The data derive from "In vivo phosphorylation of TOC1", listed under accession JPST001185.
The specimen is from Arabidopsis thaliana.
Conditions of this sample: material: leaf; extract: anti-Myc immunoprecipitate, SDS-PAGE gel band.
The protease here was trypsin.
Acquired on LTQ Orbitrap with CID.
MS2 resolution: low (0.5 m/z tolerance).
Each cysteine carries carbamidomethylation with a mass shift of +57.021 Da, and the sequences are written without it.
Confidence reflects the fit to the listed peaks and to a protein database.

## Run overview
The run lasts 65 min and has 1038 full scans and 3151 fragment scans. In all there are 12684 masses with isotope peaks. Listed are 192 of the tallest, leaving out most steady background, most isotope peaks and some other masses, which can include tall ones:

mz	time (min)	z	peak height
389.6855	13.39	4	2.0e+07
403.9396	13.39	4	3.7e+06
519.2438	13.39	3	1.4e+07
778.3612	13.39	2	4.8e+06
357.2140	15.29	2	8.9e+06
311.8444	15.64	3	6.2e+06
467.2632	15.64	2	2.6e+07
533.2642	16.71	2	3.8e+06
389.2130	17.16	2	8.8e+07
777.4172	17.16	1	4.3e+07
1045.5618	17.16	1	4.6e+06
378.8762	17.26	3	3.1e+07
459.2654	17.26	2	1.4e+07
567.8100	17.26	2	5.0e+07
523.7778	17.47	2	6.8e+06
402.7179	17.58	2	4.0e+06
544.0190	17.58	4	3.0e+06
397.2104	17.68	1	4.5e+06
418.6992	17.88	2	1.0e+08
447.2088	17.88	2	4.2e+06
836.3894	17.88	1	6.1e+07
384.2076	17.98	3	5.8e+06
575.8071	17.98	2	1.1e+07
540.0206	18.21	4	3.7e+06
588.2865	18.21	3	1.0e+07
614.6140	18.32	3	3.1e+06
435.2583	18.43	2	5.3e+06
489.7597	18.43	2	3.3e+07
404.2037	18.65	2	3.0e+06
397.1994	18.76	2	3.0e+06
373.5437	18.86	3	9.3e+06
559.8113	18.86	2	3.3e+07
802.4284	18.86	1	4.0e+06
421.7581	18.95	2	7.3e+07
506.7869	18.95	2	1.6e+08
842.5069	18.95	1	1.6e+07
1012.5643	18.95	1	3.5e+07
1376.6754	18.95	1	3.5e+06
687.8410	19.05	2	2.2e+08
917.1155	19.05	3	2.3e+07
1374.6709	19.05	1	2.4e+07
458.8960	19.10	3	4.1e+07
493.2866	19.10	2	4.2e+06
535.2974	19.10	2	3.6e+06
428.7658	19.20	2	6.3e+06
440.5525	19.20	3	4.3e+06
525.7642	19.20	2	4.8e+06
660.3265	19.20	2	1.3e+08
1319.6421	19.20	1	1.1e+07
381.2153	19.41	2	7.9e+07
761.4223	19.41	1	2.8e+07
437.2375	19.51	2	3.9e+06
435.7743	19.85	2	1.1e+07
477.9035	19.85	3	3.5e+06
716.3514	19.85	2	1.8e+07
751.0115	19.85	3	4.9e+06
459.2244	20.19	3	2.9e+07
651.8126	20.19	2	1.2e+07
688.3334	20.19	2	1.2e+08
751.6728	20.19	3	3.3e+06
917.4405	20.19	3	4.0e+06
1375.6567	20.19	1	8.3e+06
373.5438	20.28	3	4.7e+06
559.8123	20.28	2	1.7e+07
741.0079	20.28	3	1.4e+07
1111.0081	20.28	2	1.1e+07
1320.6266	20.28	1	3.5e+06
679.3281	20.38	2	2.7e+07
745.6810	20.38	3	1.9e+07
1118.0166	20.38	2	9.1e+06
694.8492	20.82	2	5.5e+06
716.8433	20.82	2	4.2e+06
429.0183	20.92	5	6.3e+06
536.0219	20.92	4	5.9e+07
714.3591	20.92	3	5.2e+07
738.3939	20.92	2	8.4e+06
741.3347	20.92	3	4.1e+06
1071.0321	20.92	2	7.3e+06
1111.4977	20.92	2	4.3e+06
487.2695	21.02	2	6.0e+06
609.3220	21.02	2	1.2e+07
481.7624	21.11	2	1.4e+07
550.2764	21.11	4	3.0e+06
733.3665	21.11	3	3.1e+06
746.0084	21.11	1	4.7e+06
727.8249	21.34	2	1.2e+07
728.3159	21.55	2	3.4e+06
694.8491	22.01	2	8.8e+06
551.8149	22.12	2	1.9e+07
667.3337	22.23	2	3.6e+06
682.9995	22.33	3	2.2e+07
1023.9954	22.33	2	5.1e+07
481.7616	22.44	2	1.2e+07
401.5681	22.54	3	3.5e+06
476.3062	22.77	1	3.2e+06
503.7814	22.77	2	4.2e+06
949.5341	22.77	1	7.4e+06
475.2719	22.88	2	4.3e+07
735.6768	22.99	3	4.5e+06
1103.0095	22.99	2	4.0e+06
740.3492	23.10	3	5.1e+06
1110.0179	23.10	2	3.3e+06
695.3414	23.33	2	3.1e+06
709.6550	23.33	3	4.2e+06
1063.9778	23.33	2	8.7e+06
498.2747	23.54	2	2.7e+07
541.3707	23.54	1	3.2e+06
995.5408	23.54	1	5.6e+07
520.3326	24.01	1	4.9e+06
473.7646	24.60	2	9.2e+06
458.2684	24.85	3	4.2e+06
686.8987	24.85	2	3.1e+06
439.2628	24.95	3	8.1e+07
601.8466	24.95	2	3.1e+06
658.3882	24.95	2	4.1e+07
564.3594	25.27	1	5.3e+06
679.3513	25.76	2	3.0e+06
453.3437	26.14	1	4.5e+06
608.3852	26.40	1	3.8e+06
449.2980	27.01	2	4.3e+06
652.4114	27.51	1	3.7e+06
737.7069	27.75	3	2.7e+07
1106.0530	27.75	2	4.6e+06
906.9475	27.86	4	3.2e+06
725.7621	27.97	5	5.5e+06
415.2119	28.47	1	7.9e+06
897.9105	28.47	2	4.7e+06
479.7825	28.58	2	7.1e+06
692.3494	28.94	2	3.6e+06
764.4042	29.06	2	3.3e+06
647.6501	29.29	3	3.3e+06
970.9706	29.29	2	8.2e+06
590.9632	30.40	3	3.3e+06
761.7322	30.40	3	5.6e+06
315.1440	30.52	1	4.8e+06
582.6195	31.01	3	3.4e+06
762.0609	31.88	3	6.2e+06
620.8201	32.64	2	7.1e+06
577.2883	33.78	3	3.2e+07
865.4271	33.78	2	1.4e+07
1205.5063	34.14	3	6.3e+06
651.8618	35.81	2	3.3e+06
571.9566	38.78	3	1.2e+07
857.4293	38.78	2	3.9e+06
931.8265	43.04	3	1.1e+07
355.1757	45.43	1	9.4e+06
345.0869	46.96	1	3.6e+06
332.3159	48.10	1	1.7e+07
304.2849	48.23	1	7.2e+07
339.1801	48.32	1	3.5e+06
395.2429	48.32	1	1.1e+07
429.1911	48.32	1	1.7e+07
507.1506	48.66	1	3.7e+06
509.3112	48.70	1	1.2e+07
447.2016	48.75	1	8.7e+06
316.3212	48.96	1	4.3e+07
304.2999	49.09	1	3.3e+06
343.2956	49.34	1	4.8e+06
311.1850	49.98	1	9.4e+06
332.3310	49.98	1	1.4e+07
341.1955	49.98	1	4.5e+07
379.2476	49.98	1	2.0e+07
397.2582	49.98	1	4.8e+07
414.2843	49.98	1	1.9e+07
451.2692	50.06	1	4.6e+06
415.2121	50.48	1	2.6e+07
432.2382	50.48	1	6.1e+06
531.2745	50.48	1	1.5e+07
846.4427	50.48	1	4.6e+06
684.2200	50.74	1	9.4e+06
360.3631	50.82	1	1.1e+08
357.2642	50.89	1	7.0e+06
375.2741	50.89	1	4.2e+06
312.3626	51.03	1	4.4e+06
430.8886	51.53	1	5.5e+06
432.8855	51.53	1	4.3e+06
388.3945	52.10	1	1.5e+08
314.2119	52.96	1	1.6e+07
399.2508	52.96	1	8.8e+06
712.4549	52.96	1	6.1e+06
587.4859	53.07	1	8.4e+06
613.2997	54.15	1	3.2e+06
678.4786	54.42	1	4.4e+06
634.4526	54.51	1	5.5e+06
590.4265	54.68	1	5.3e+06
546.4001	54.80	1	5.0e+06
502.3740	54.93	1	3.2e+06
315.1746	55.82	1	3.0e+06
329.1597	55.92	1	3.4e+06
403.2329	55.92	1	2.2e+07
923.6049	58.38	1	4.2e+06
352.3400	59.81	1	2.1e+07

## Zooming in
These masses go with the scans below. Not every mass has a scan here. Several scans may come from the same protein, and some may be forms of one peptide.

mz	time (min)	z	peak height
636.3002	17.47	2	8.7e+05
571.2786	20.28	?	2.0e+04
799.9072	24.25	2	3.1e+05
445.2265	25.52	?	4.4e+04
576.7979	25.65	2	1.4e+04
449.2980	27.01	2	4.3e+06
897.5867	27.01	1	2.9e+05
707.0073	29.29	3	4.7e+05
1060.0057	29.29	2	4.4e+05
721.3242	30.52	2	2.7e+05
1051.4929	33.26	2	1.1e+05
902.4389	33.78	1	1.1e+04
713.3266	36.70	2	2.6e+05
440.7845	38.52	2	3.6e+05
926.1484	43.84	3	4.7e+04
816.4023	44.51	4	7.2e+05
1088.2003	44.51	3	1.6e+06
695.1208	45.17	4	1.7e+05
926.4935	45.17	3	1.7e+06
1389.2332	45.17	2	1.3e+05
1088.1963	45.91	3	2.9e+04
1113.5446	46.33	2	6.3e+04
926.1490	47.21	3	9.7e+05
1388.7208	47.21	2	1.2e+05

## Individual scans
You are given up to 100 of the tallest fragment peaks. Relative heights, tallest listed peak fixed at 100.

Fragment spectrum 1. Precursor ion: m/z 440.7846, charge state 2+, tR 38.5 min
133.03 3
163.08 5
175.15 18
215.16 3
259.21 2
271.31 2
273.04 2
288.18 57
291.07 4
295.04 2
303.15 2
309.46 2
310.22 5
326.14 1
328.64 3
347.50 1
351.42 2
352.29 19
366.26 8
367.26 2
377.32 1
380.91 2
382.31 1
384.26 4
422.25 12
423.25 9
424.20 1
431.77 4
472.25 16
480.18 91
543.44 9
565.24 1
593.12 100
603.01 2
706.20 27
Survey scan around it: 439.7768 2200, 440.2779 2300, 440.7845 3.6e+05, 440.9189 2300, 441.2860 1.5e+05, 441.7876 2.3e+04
Best candidate: [Gln->pyro-Glu]-QIIAALLR
ID confidence: highly likely
Source protein: Two-component response regulator-like APRR5 (APRR5, Q6LA42)
Fragment assignments: 593.12 [b6] | 480.18 [b5] | 288.18 [y2] | 706.20 [b7] | 175.15 [y1] | 472.25 [y4] | 543.44 [y5] | 310.22 [a3] | 384.26 [y3-17] | 431.77 [p-18^2] | 328.64 [y6^2]

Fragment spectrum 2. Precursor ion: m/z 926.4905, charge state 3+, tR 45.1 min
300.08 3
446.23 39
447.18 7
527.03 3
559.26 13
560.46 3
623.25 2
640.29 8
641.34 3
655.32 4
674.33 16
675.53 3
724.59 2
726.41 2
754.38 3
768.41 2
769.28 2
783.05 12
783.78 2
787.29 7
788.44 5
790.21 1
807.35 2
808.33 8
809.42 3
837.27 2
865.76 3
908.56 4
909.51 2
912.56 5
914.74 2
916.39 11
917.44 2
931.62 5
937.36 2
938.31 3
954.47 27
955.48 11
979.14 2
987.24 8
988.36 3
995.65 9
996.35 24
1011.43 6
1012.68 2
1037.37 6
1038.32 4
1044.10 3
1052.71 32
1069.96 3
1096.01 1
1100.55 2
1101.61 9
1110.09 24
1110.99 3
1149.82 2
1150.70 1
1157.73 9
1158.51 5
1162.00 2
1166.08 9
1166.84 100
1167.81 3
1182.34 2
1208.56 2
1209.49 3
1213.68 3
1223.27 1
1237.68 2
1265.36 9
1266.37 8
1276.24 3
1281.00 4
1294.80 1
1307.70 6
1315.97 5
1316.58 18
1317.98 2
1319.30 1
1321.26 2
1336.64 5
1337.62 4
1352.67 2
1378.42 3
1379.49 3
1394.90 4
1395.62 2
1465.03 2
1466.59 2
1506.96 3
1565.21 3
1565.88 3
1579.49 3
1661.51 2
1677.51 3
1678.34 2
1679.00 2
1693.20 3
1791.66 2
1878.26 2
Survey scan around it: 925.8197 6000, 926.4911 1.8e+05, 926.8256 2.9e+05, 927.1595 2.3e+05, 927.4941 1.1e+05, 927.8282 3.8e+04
Best candidate: QVIDALNAEGPDIDIILAEIDLPMAK
ID confidence: almost certain
Source protein: Two-component response regulator-like APRR1 (APRR1, Q9LKL2)
Fragment assignments: 1166.84 [b22^2] | 446.23 [y4] | 1052.71 [b20^2] | 954.47 [b9] | 996.35 [b19^2] | 1110.09 [b21^2] | 674.33 [y6] | 559.26 [y5] | 783.05 [b15^2] | 955.48 [b9 M+1] | 916.39 [y8] | 1157.73 [b22-18^2] | 987.24 [b19-18^2] | 808.33 [b8-17] | 640.29 [b6] | 447.18 [y4 M+1] | 787.29 [y7] | 1011.43 [b10] | 931.62 [b18^2] | 912.56 [y17^2] | 1336.64 [b13] | 1337.62 [b13 M+1] | 641.34 [b6 M+1] | 1213.68 [y11] | 809.42 [b8-17 M+1] | 754.38 [b7] | 1100.55 [y10] | 623.25 [b6-17] | 807.35 [b8-18] | 1012.68 [y19^2] | 917.44 [y8 M+1]

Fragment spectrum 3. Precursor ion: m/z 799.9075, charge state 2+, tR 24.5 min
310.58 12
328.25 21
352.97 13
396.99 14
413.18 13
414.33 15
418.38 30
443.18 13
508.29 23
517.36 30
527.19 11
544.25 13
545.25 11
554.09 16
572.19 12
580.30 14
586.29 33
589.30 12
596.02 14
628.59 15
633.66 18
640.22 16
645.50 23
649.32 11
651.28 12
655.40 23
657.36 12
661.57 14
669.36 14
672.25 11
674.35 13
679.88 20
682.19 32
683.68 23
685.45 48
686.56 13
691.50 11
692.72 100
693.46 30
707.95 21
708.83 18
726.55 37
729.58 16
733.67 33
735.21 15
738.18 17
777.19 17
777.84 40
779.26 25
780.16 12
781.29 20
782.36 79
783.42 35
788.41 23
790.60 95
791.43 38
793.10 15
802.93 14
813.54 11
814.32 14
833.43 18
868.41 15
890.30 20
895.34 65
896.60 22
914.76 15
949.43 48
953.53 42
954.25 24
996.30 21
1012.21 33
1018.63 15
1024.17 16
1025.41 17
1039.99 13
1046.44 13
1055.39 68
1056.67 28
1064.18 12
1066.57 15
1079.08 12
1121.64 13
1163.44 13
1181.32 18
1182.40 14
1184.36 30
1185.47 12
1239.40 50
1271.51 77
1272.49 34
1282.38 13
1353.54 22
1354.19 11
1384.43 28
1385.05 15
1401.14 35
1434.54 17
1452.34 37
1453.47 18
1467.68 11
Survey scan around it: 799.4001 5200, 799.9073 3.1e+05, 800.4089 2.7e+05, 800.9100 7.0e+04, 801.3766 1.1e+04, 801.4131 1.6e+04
Best candidate: TLLSECSYQVTAVK
ID confidence: almost certain
Source protein: Two-component response regulator-like APRR1 (APRR1, Q9LKL2)
Fragment assignments: 692.72 [y12^2] | 790.60 [p-18^2] | 1271.51 [y11] | 1055.39 [y9] | 895.34 [y8] | 1272.49 [y11 M+1] | 517.36 [y5] | 1184.36 [y10] | 1384.43 [y12] | 954.25 [b8] | 1353.54 [b12] | 328.25 [b3] | 1181.32 [b10] | 1434.54 [b13-18] | 1182.40 [b10 M+1] | 544.25 [b5] | 1163.44 [b10-18] | 1282.38 [b11] | 1185.47 [y10 M+1]

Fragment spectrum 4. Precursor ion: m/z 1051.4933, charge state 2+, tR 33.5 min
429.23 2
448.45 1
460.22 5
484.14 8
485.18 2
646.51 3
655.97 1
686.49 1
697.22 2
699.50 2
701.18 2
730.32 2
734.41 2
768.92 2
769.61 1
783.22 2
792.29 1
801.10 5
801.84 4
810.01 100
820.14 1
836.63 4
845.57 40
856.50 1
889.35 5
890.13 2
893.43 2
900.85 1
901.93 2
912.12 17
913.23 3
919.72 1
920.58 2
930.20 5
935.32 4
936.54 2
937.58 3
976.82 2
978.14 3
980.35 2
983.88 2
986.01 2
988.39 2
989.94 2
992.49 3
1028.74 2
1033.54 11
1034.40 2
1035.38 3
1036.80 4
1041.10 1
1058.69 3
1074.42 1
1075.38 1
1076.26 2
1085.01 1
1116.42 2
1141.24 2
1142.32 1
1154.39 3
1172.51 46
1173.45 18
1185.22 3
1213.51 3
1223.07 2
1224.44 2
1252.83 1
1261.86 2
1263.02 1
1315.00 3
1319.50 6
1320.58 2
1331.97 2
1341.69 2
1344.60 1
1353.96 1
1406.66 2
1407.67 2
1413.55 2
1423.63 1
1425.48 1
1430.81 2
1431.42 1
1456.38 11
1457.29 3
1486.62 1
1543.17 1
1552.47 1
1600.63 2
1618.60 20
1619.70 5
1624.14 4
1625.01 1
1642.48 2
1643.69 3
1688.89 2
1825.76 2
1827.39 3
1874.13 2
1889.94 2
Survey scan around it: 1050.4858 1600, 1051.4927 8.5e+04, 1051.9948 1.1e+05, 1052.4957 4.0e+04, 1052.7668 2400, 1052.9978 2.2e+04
Best candidate: [Gln->pyro-Glu]-QTSLAPDSFPWNESVGQQK
ID confidence: almost certain
Source protein: Two-component response regulator-like APRR5 (APRR5, Q6LA42)
Fragment assignments: 810.01 [y14^2] | 1172.51 [y10] | 845.57 [y15^2] | 1618.60 [y14] | 1173.45 [y10 M+1] | 912.12 [b9-18] | 1456.38 [b13] | 484.14 [b5] | 1319.50 [y11] | 889.35 [y8] | 460.22 [y4] | 930.20 [b9] | 1619.70 [y14 M+1] | 1154.39 [y10-18] | 1213.51 [b11] | 1457.29 [b13 M+1] | 783.22 [b8] | 485.18 [b5 M+1] | 901.93 [y16^2] | 1320.58 [y11 M+1]

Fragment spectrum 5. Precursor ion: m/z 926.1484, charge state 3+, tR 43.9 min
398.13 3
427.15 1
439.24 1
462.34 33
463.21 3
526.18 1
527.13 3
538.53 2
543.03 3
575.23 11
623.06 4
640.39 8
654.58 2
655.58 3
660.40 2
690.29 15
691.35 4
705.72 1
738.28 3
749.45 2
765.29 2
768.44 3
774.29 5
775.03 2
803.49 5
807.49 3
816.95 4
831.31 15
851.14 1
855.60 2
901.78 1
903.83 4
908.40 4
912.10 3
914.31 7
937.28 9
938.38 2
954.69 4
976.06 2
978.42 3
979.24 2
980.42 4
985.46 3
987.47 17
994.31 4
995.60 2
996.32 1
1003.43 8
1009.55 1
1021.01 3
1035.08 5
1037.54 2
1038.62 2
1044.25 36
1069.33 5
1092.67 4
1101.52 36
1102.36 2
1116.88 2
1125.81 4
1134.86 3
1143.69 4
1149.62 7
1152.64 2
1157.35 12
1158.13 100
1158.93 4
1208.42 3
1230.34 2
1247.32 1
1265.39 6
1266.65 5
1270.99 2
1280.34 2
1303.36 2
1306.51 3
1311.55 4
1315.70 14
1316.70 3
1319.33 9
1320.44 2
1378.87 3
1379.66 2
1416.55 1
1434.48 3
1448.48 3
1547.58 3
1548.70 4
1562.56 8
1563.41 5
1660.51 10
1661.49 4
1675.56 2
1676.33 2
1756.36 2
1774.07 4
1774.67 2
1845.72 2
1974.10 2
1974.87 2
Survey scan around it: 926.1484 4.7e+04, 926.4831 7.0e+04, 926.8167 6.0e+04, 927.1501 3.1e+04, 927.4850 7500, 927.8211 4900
Best candidate: [Gln->pyro-Glu]-QVIDALNAEGPDIDIILAEIDLPM[Oxidation]AK
ID confidence: almost certain
Source protein: Two-component response regulator-like APRR1 (APRR1, Q9LKL2)
Fragment assignments: 1158.13 [b22^2] | 1101.52 [b21^2] | 1044.25 [b20^2] | 462.34 [y4] | 987.47 [b19^2] | 690.29 [y6] | 831.31 [b16^2] | 1315.70 [b25^2] | 575.23 [y5] | 1660.51 [b16] | 937.28 [b9] | 1319.33 [b13] | 1003.43 [y9] | 803.49 [y7] | 1035.08 [b20-18^2] | 774.29 [b15^2] | 994.31 [b10] | 1661.49 [b16 M+1] | 623.06 [b6] | 691.35 [y6 M+1] | 978.42 [b19-18^2] | 1547.58 [b15] | 1434.48 [b14] | 463.21 [y4 M+1] | 1974.10 [b19] | 1320.44 [b13 M+1] | 938.38 [b9 M+1]

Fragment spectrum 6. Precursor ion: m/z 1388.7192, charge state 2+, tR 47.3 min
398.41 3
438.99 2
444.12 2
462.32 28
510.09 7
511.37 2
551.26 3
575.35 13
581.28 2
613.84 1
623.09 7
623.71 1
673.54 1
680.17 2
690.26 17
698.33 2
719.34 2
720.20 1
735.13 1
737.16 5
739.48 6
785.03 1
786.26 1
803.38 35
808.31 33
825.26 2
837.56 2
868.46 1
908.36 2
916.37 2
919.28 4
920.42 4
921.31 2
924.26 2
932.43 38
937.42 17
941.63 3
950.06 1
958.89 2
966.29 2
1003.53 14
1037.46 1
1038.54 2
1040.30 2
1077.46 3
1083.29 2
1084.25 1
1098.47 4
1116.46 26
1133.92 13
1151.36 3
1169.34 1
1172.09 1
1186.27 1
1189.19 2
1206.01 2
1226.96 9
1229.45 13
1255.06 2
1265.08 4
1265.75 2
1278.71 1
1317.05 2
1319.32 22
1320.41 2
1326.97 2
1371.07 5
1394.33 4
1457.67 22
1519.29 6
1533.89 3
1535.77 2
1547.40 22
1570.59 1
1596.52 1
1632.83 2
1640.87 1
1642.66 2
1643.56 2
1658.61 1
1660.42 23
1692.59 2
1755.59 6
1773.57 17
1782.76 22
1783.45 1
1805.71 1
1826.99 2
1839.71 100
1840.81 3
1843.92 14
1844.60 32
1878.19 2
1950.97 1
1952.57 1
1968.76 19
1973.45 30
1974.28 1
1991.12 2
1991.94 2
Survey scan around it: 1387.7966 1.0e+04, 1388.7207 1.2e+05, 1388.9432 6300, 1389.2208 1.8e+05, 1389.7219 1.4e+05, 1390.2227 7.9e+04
The same neutral mass as scan 5, in a different charge state, but 3 min later. Recurring here: scan 5's b13, b15, b16, y4, y5, y6, y7 and y9.
Best candidate: [Gln->pyro-Glu]-QVIDALNAEGPDIDIILAEIDLPM[Oxidation]AK
ID confidence: almost certain
Source protein: Two-component response regulator-like APRR1 (APRR1, Q9LKL2)
Fragment assignments: 1839.71 [y17] | 932.43 [y8] | 803.38 [y7] | 808.31 [b8] | 1844.60 [b18] | 462.32 [y4] | 1116.46 [y10] | 1660.42 [b16] | 1457.67 [y13] | 1547.40 [b15] | 1782.76 [y16] | 1319.32 [b13] | 1968.76 [y18] | 937.42 [b9] | 690.26 [y6] | 1773.57 [b17] | 1003.53 [y9] | 575.35 [y5] | 1133.92 [y21^2] | 1229.45 [y11] | 1226.96 [y23^2] | 510.09 [b5] | 623.09 [b6] | 1755.59 [b17-18] | 737.16 [b7] | 919.28 [b9-18] | 1098.47 [y10-18] | 1077.46 [y20^2] | 1840.81 [y17 M+1] | 1320.41 [b13 M+1] | 966.29 [a10] | 438.99 [b4] | 444.12 [y4-18] | 1632.83 [a16]

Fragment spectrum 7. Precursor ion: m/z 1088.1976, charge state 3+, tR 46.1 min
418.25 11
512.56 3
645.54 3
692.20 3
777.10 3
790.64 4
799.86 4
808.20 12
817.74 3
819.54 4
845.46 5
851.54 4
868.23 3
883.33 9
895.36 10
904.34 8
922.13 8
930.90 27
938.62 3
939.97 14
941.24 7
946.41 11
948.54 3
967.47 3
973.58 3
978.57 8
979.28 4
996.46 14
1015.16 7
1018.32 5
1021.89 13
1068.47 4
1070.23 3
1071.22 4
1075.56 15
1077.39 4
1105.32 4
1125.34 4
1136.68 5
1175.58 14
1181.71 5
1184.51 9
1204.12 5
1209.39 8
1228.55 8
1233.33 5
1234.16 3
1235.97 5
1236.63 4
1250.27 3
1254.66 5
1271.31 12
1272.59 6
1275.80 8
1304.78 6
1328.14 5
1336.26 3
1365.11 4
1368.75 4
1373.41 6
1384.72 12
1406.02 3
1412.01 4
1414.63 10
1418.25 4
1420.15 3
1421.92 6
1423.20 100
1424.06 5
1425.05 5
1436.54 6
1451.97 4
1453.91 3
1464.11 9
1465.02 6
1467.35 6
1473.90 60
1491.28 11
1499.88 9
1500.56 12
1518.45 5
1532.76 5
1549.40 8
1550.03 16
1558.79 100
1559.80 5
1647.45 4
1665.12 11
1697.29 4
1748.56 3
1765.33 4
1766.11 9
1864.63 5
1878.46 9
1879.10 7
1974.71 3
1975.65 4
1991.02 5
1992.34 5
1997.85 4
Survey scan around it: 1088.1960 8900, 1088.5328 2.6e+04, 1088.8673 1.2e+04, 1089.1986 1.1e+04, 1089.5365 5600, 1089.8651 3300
Against scan 3, the neutral mass is about 1663.77 Da heavier. The peaks in common include scan 3's y8, y10, y11 and y12.
Best candidate: ILLCDNDSTSLGEVFTLLSECSYQVTAVK
ID confidence: highly likely
Source protein: Two-component response regulator-like APRR1 (APRR1, Q9LKL2)
Fragment assignments: 1423.20 [b25^2] | 1558.79 [b28^2] | 1473.90 [b26^2] | 930.90 [b17-18^2] | 1550.03 [b28-18^2] | 996.46 [b18^2] | 939.97 [b17^2] | 1175.58 [b21-18^2] | 1384.72 [y12] | 808.20 [y7] | 1271.31 [y11] | 418.25 [y4] | 895.36 [y8] | 1414.63 [b25-18^2 or b25-17^2] | 1184.51 [y10] | 883.33 [b16^2] | 978.57 [y17-18^2] | 1272.59 [b12-17] | 799.86 [y14^2]

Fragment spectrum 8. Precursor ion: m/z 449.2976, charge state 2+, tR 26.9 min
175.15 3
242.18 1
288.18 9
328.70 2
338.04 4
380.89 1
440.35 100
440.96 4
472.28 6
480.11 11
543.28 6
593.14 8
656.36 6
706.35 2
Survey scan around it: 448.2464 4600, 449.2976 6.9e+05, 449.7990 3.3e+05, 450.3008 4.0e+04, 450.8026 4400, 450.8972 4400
Compared with scan 1, this peptide measures about 17.03 Da heavier. Shared peaks include scan 1's y1, y2, y4, y5 and y6^2.
Best candidate: QIIAALLR
ID confidence: almost certain
Source protein: Two-component response regulator-like APRR5 (APRR5, Q6LA42)
Fragment assignments: 440.35 [p-18^2] | 480.11 [b5-17] | 288.18 [y2] | 593.14 [b6-17] | 472.28 [y4] | 543.28 [y5] | 656.36 [y6] | 338.04 [b3-17] | 175.15 [y1] | 328.70 [y6^2] | 706.35 [b7-17] | 242.18 [b2]

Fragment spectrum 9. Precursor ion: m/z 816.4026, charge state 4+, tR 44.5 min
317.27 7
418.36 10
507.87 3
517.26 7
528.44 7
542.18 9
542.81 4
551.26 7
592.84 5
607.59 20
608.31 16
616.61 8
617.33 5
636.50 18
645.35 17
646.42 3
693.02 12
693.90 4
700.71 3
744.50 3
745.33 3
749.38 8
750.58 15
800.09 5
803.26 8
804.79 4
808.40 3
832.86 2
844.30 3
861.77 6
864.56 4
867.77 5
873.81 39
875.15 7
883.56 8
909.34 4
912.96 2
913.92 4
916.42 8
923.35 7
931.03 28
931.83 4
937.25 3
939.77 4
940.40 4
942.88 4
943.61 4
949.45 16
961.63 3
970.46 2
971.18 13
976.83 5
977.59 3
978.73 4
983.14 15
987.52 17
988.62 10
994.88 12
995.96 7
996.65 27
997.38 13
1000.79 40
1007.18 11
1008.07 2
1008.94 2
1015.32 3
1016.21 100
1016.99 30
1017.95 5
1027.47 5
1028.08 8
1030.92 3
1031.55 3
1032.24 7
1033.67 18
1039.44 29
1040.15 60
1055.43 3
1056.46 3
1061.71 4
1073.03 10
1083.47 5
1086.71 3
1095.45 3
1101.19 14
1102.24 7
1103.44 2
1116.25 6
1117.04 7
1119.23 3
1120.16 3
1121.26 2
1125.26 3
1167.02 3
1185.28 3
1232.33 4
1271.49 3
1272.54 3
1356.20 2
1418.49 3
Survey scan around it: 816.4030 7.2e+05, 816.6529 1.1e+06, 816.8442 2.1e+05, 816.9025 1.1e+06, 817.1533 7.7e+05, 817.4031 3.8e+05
The same neutral mass as scan 7, at another charge, but 2 min earlier. The peaks in common include that scan's b18^2, y4, y7 and y14^2.
Best candidate: ILLCDNDSTSLGEVFTLLSECSYQVTAVK
ID confidence: almost certain
Source protein: Two-component response regulator-like APRR1 (APRR1, Q9LKL2)
Fragment assignments: 1016.21 [y18^2] | 1040.15 [b19^2] | 873.81 [y15^2] | 931.03 [b17-18^2] | 996.65 [b18^2] | 636.50 [y11^2] | 645.35 [y6] | 987.52 [y17^2 or b18-18^2] | 750.58 [b14-18^2] | 693.02 [y12^2] | 1007.18 [y18-18^2] | 418.36 [y4] | 1073.03 [y19^2] | 317.27 [y3] | 517.26 [y5] | 1116.25 [y20^2] | 800.09 [y14^2] | 1055.43 [y9] | 808.40 [y7] | 646.42 [y6 M+1] | 1418.49 [b13] | 844.30 [b7]

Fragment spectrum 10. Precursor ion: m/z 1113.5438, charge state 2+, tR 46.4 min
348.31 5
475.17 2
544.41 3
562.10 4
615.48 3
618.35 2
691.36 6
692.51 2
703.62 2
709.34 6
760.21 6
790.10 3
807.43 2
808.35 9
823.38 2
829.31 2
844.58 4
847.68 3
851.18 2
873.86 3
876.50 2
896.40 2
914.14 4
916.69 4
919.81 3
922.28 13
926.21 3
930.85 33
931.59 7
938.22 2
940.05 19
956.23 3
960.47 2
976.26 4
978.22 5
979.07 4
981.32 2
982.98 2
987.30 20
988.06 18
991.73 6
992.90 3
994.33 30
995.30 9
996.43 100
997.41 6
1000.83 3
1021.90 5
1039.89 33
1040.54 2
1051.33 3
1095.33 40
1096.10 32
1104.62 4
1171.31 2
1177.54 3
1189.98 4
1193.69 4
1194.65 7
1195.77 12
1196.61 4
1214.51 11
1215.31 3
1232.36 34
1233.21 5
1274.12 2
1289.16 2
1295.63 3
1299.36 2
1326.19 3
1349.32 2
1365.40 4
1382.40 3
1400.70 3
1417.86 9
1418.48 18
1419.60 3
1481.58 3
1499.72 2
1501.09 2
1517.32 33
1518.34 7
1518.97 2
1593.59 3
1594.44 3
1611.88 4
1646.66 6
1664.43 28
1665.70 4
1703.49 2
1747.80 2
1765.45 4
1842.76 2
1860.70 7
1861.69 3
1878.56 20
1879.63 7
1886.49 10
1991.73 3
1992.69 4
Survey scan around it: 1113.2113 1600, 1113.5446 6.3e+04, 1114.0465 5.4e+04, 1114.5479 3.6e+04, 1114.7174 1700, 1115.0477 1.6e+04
Best candidate: ILLCDNDSTSLGEVFTLLSE
ID confidence: almost certain
Source protein: Two-component response regulator-like APRR1 (APRR1, Q9LKL2)
Fragment assignments: 1232.36 [b11] | 1517.32 [b14] | 994.33 [y9] | 1664.43 [b15] | 1878.56 [b17] | 1418.48 [b13] | 1214.51 [b11-18] | 1886.49 [y17] | 808.35 [y7] | 995.30 [y9 M+1] | 1860.70 [b17-18] | 1879.63 [b17 M+1] | 1518.34 [b14 M+1] | 709.34 [y6] | 1646.66 [b15-18] | 1233.21 [b11 M+1] | 914.14 [b8-17] | 976.26 [y9-18] | 1765.45 [b16] | 562.10 [y5] | 1992.69 [b18 M+1] | 1419.60 [b13 M+1] | 1991.73 [b18] | 1593.59 [y15-18] | 1382.40 [y13] | 1594.44 [y15-18 M+1] | 1295.63 [y12]

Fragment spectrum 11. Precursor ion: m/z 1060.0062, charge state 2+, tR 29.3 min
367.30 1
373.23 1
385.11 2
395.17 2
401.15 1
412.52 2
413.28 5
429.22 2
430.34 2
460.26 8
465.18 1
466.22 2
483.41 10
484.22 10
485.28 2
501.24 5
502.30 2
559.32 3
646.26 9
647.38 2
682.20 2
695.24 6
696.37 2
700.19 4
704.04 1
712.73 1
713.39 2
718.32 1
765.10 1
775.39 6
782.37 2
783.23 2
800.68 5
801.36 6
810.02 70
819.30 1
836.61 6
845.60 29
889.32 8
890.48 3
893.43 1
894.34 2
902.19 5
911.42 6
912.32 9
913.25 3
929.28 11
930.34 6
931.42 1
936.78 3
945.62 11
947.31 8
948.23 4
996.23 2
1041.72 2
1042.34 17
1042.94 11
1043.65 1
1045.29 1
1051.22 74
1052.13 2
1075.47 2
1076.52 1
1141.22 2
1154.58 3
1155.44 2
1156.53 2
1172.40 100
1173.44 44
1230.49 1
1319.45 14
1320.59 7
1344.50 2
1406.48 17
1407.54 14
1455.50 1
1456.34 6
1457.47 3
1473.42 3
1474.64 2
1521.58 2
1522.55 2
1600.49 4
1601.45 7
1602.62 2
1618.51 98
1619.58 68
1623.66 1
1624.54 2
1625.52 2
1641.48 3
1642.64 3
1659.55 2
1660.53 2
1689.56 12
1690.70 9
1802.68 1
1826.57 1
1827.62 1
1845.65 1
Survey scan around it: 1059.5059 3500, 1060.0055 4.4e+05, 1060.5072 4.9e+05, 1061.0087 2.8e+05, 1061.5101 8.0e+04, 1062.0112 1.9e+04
Relative to scan 4, this peptide measures about 17.03 Da heavier. Shared peaks include scan 4's y4, y8, y10, y11, y14, y14^2 and y15^2. Moved by the same mass: scan 4's b5 to 501.24, b9 to 947.31, b13 to 1473.42.
Best candidate: QTSLAPDSFPWNESVGQQK
ID confidence: almost certain
Source protein: Two-component response regulator-like APRR5 (APRR5, Q6LA42)
Fragment assignments: 1172.40 [y10] | 1618.51 [y14] | 1051.22 [p-18^2] | 810.02 [y14^2] | 1619.58 [y14 M+1] | 1173.44 [y10 M+1] | 845.60 [y15^2] | 1406.48 [y12] | 1319.45 [y11] | 1407.54 [y12 M+1] | 1689.56 [y15] | 929.28 [b9-18] | 945.62 [y17^2] | 646.26 [y6] | 1690.70 [y15 M+1] | 460.26 [y4] | 889.32 [y8] | 947.31 [b9] | 1320.59 [y11 M+1] | 775.39 [y7] | 695.24 [b7-18] | 501.24 [b5] | 800.68 [y14-18^2] | 1600.49 [y14-18] | 948.23 [b9 M+1] | 1473.42 [b13] | 1641.48 [b15-18] | 559.32 [y5] | 890.48 [y8 M+1] | 1660.53 [b15 M+1] | 1659.55 [b15] | 1075.47 [y9] | 385.11 [y3-18] | 1344.50 [b12] | 696.37 [b7-18 M+1] | 647.38 [y6 M+1] | 502.30 [b5 M+1] | 1076.52 [y9 M+1]

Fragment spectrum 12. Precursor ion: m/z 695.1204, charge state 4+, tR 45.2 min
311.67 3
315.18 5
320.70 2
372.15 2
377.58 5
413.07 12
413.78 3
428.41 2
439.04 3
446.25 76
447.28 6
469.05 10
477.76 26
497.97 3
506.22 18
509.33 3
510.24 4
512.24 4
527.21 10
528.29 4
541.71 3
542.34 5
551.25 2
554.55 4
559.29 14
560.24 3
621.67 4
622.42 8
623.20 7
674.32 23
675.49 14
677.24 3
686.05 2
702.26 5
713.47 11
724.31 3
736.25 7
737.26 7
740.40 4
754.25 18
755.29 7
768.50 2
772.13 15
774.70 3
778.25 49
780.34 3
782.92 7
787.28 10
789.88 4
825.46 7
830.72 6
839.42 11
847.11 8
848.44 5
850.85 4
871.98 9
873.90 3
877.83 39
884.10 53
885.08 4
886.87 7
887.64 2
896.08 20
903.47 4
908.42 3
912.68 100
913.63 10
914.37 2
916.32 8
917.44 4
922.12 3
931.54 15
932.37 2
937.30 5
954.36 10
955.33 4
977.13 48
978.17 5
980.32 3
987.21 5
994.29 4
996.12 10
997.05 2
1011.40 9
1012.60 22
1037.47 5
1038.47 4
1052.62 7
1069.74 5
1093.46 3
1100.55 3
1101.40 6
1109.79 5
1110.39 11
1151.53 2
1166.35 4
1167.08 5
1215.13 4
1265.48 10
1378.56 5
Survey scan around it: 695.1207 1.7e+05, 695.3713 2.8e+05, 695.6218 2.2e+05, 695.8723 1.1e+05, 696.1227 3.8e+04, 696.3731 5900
The same neutral mass as scan 2, in a different charge state and at about the same time. The peaks in common include that scan's y4, y5, y6, y7, y8, y10, y17^2 and y19^2.
Best candidate: QVIDALNAEGPDIDIILAEIDLPMAK
ID confidence: almost certain
Source protein: Two-component response regulator-like APRR1 (APRR1, Q9LKL2)
Fragment assignments: 912.68 [y17^2] | 446.25 [y4] | 884.10 [y16^2] | 778.25 [y14^2] | 977.13 [y18^2] | 477.76 [b9^2] | 674.32 [y6] | 1012.60 [y19^2] | 896.08 [b17^2] | 754.25 [b7] | 506.22 [b10^2] | 931.54 [b18^2] | 559.29 [y5] | 1110.39 [b21^2] | 839.42 [b16^2] | 996.12 [b19^2] | 527.21 [b5] | 954.36 [b9] | 787.28 [y7] | 1011.40 [b10] | 916.32 [y8] | 825.46 [b8] | 755.29 [b7 M+1] | 447.28 [y4 M+1] | 917.44 [y8 M+1] | 528.29 [b5 M+1] | 955.33 [b9 M+1] | 560.24 [y5 M+1] | 1100.55 [y10]

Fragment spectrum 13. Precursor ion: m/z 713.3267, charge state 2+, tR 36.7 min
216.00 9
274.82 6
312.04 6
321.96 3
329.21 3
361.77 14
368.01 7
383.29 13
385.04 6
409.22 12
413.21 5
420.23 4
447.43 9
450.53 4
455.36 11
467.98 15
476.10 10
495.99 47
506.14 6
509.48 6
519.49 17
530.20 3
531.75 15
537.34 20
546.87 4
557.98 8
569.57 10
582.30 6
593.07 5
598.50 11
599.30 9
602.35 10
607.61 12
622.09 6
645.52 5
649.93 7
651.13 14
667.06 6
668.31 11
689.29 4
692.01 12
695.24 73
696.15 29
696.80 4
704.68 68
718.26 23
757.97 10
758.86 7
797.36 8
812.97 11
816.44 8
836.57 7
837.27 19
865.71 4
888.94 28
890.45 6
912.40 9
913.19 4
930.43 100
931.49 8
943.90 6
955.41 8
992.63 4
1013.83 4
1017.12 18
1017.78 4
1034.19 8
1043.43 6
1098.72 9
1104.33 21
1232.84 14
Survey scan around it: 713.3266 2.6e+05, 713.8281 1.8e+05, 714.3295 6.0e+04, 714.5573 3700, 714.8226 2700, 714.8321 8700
Best candidate: [Gln->pyro-Glu]-QAEAIDFMGASFR
ID confidence: almost certain
Source protein: Two-component response regulator-like APRR5 (APRR5, Q6LA42)
Fragment assignments: 930.43 [y8] | 704.68 [p-18^2] | 495.99 [b5] | 1104.33 [b11] | 537.34 [y5] | 383.29 [b4] | 409.22 [y3] | 668.31 [y6] | 912.40 [y8-18] | 557.98 [y10^2] | 931.49 [y8 M+1] | 797.36 [y7-18] | 1043.43 [y9] | 312.04 [b3]

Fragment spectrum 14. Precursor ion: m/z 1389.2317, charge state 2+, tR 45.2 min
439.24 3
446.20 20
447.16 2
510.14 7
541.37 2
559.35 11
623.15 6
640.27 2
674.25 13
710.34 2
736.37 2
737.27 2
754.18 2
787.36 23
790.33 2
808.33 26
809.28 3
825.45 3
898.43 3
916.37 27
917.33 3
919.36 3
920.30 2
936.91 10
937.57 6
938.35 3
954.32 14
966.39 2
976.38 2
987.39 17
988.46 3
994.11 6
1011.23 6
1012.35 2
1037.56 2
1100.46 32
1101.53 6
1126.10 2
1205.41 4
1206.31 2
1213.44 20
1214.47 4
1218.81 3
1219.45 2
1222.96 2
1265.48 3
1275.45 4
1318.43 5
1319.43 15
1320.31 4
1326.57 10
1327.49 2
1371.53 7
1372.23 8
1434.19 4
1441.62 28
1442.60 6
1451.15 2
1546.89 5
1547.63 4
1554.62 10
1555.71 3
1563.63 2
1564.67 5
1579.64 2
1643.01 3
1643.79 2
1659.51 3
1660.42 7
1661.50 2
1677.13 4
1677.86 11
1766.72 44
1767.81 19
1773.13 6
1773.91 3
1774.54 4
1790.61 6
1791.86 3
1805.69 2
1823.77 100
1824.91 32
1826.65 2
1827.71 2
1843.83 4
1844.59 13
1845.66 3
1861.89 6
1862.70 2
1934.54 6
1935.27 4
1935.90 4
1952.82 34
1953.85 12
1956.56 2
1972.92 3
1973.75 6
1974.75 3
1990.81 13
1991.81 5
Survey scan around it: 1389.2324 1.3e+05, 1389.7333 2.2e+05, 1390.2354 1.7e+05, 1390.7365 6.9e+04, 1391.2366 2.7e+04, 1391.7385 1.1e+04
The same neutral mass as scan 2, at another charge and at about the same time. Shared peaks include that scan's b10, y4, y5, y6, y7, y8, y10 and y11.
Best candidate: QVIDALNAEGPDIDIILAEIDLPMAK
ID confidence: almost certain
Source protein: Two-component response regulator-like APRR1 (APRR1, Q9LKL2)
Fragment assignments: 1823.77 [y17] | 1766.72 [y16] | 1952.82 [y18] | 1100.46 [y10] | 1824.91 [y17 M+1] | 1441.62 [y13] | 916.37 [y8] | 808.33 [b8-17] | 787.36 [y7] | 1213.44 [y11] | 446.20 [y4] | 1767.81 [y16 M+1] | 987.39 [y9] | 1319.43 [b13-17] | 954.32 [b9] | 1990.81 [b19] | 674.25 [y6] | 1953.85 [y18 M+1] | 559.35 [y5] | 1677.86 [b16] | 1326.57 [y12] | 1554.62 [y14] | 510.14 [b5-17] | 1011.23 [b10] | 623.15 [b6-17] | 1861.89 [b18] | 1442.60 [y13 M+1] | 1101.53 [y10 M+1] | 1973.75 [b19-17] | 1564.67 [b15] | 1991.81 [b19 M+1] | 1318.43 [b13-18] | 1320.31 [b13-17 M+1] | 1547.63 [b15-17] | 1214.47 [y11 M+1] | 1843.83 [b18-18] | 1935.90 [y18-17] | 1205.41 [b12-18] | 809.28 [b8-17 M+1] | 825.45 [b8] | 1974.75 [b19-17 M+1] | 1972.92 [b19-18] | 898.43 [y8-18] | 1555.71 [y14 M+1] | 988.46 [y9 M+1] | 917.33 [y8 M+1] | 439.24 [b4-17] | 1862.70 [b18 M+1] | 1327.49 [y12 M+1] | 447.16 [y4 M+1] | 736.37 [b7-18] | 640.27 [b6] | 754.18 [b7]

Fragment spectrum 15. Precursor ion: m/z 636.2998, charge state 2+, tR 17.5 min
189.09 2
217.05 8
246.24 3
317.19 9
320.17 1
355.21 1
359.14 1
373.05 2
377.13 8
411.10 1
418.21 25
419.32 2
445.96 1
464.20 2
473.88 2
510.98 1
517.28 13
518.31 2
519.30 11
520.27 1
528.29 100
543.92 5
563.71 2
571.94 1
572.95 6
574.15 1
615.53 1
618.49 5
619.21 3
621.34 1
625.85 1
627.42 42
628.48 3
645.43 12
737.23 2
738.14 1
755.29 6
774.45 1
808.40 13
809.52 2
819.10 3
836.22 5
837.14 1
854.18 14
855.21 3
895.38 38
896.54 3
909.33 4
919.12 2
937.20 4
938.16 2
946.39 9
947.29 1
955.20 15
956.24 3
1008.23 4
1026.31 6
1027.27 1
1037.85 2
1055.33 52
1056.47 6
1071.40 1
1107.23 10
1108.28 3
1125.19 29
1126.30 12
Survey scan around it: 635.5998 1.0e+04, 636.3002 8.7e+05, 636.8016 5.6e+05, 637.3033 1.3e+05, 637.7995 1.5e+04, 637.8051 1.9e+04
Against scan 3, this peptide measures about 327.22 Da lighter. Shared peaks include that scan's y5, y8 and y9. Moved by the same mass: that scan's b5 to 217.05 (b2 here), b10 to 854.18 (b7 here), b11 to 955.20 (b8 here), b12 to 1026.31 (b9 here).
Best candidate: SECSYQVTAVK
ID confidence: almost certain
Source protein: Two-component response regulator-like APRR1 (APRR1, Q9LKL2)
Fragment assignments: 528.29 [y9^2] | 1055.33 [y9] | 627.42 [p-18^2] | 895.38 [y8] | 1125.19 [b10] | 418.21 [y4] | 955.20 [b8] | 854.18 [b7] | 517.28 [y5] | 808.40 [y7] | 645.43 [y6] | 1126.30 [b10 M+1] | 519.30 [y9-18^2] | 1107.23 [b10-18] | 317.19 [y3] | 377.13 [b3] | 217.05 [b2] | 1056.47 [y9 M+1] | 755.29 [b6] | 1026.31 [b9] | 836.22 [b7-18] | 1008.23 [b9-18] | 937.20 [b8-18] | 896.54 [y8 M+1] | 855.21 [b7 M+1] | 246.24 [y2] | 956.24 [b8 M+1] | 737.23 [b6-18] | 518.31 [y5 M+1] | 809.52 [y7 M+1] | 419.32 [y4 M+1] | 1027.27 [b9 M+1] | 837.14 [b7-18 M+1]

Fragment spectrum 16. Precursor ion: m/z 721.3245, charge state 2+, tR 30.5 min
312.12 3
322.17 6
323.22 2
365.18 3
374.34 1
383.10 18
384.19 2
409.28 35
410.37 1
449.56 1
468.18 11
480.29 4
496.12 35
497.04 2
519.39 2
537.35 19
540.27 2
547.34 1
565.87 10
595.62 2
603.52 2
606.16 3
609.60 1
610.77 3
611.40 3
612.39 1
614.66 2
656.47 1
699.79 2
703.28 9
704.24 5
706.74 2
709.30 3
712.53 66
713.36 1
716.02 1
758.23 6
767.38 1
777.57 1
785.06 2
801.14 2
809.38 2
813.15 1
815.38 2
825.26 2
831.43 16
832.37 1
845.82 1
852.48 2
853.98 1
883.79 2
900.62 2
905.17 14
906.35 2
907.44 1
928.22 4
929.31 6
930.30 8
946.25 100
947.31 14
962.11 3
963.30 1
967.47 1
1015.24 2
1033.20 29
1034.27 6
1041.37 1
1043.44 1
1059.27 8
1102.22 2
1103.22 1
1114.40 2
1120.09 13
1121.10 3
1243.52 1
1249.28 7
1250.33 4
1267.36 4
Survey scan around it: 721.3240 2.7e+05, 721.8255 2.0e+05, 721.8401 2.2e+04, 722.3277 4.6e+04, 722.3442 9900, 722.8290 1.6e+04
Against scan 13, this peptide measures about 16.00 Da heavier. Shared peaks include that scan's b3, b4, b5, y3 and y5. Shifted by that mass, divided by the ion's charge: scan 13's b11 to 1120.09, y8 to 946.25, y9 to 1059.27, y10^2 to 565.87.
Best candidate: [Gln->pyro-Glu]-QAEAIDFM[Oxidation]GASFR
ID confidence: almost certain
Source protein: Two-component response regulator-like APRR5 (APRR5, Q6LA42)
Fragment assignments: 946.25 [y8] | 712.53 [p-18^2] | 496.12 [b5] | 409.28 [y3] | 1033.20 [b10] | 537.35 [y5] | 383.10 [b4] | 831.43 [y7] | 905.17 [b8] | 947.31 [y8 M+1] | 1120.09 [b11] | 468.18 [a5] | 565.87 [y10^2] | 1059.27 [y9] | 1249.28 [b12-18] | 322.17 [y2] | 1034.27 [b10 M+1] | 758.23 [b7] | 929.31 [y8-17] | 928.22 [y8-18] | 1267.36 [b12] | 480.29 [y4] | 962.11 [b9] | 611.40 [b6] | 365.18 [b4-18] | 312.12 [b3] | 1121.10 [b11 M+1] | 1102.22 [b11-18] | 906.35 [b8 M+1] | 497.04 [b5 M+1] | 384.19 [b4 M+1] | 612.39 [b6 M+1] | 963.30 [b9 M+1] | 410.37 [y3 M+1] | 832.37 [y7 M+1] | 1103.22 [b11-18 M+1]

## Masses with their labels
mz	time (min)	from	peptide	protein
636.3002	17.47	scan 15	SECSYQVTAVK	APRR1
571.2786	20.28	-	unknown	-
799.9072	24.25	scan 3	TLLSECSYQVTAVK	APRR1
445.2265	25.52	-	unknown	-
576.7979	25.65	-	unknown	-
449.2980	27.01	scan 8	QIIAALLR	APRR5
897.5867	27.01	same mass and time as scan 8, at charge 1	QIIAALLR	APRR5
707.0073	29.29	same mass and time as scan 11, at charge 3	QTSLAPDSFPWNESVGQQK	APRR5
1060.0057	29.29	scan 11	QTSLAPDSFPWNESVGQQK	APRR5
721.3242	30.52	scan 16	[Gln->pyro-Glu]-QAEAIDFM[Oxidation]GASFR	APRR5
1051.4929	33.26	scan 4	[Gln->pyro-Glu]-QTSLAPDSFPWNESVGQQK	APRR5
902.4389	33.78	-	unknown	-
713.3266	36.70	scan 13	[Gln->pyro-Glu]-QAEAIDFMGASFR	APRR5
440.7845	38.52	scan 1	[Gln->pyro-Glu]-QIIAALLR	APRR5
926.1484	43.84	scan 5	[Gln->pyro-Glu]-QVIDALNAEGPDIDIILAEIDLPM[Oxidation]AK	APRR1
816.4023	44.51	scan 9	ILLCDNDSTSLGEVFTLLSECSYQVTAVK	APRR1
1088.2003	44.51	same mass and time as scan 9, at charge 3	ILLCDNDSTSLGEVFTLLSECSYQVTAVK	APRR1
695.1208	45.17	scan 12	QVIDALNAEGPDIDIILAEIDLPMAK	APRR1
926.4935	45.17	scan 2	QVIDALNAEGPDIDIILAEIDLPMAK	APRR1
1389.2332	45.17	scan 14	QVIDALNAEGPDIDIILAEIDLPMAK	APRR1
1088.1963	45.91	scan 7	ILLCDNDSTSLGEVFTLLSECSYQVTAVK	APRR1
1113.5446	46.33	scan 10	ILLCDNDSTSLGEVFTLLSE	APRR1
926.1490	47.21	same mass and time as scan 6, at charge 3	[Gln->pyro-Glu]-QVIDALNAEGPDIDIILAEIDLPM[Oxidation]AK	APRR1
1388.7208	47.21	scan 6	[Gln->pyro-Glu]-QVIDALNAEGPDIDIILAEIDLPM[Oxidation]AK	APRR1

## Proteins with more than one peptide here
- Scans 1, 4, 8, 11, 13 and 16: 3 peptides of Two-component response regulator-like APRR5 (APRR5, Q6LA42). These scans cover residues 63-70, 172-190 and 262-274 of its 558 residues.
- Scans 2, 3, 5, 6, 7, 9, 10, 12, 14 and 15: 5 peptides of Two-component response regulator-like APRR1 (APRR1, Q9LKL2). These scans cover residues 21-49 and 53-78 of its 618 residues.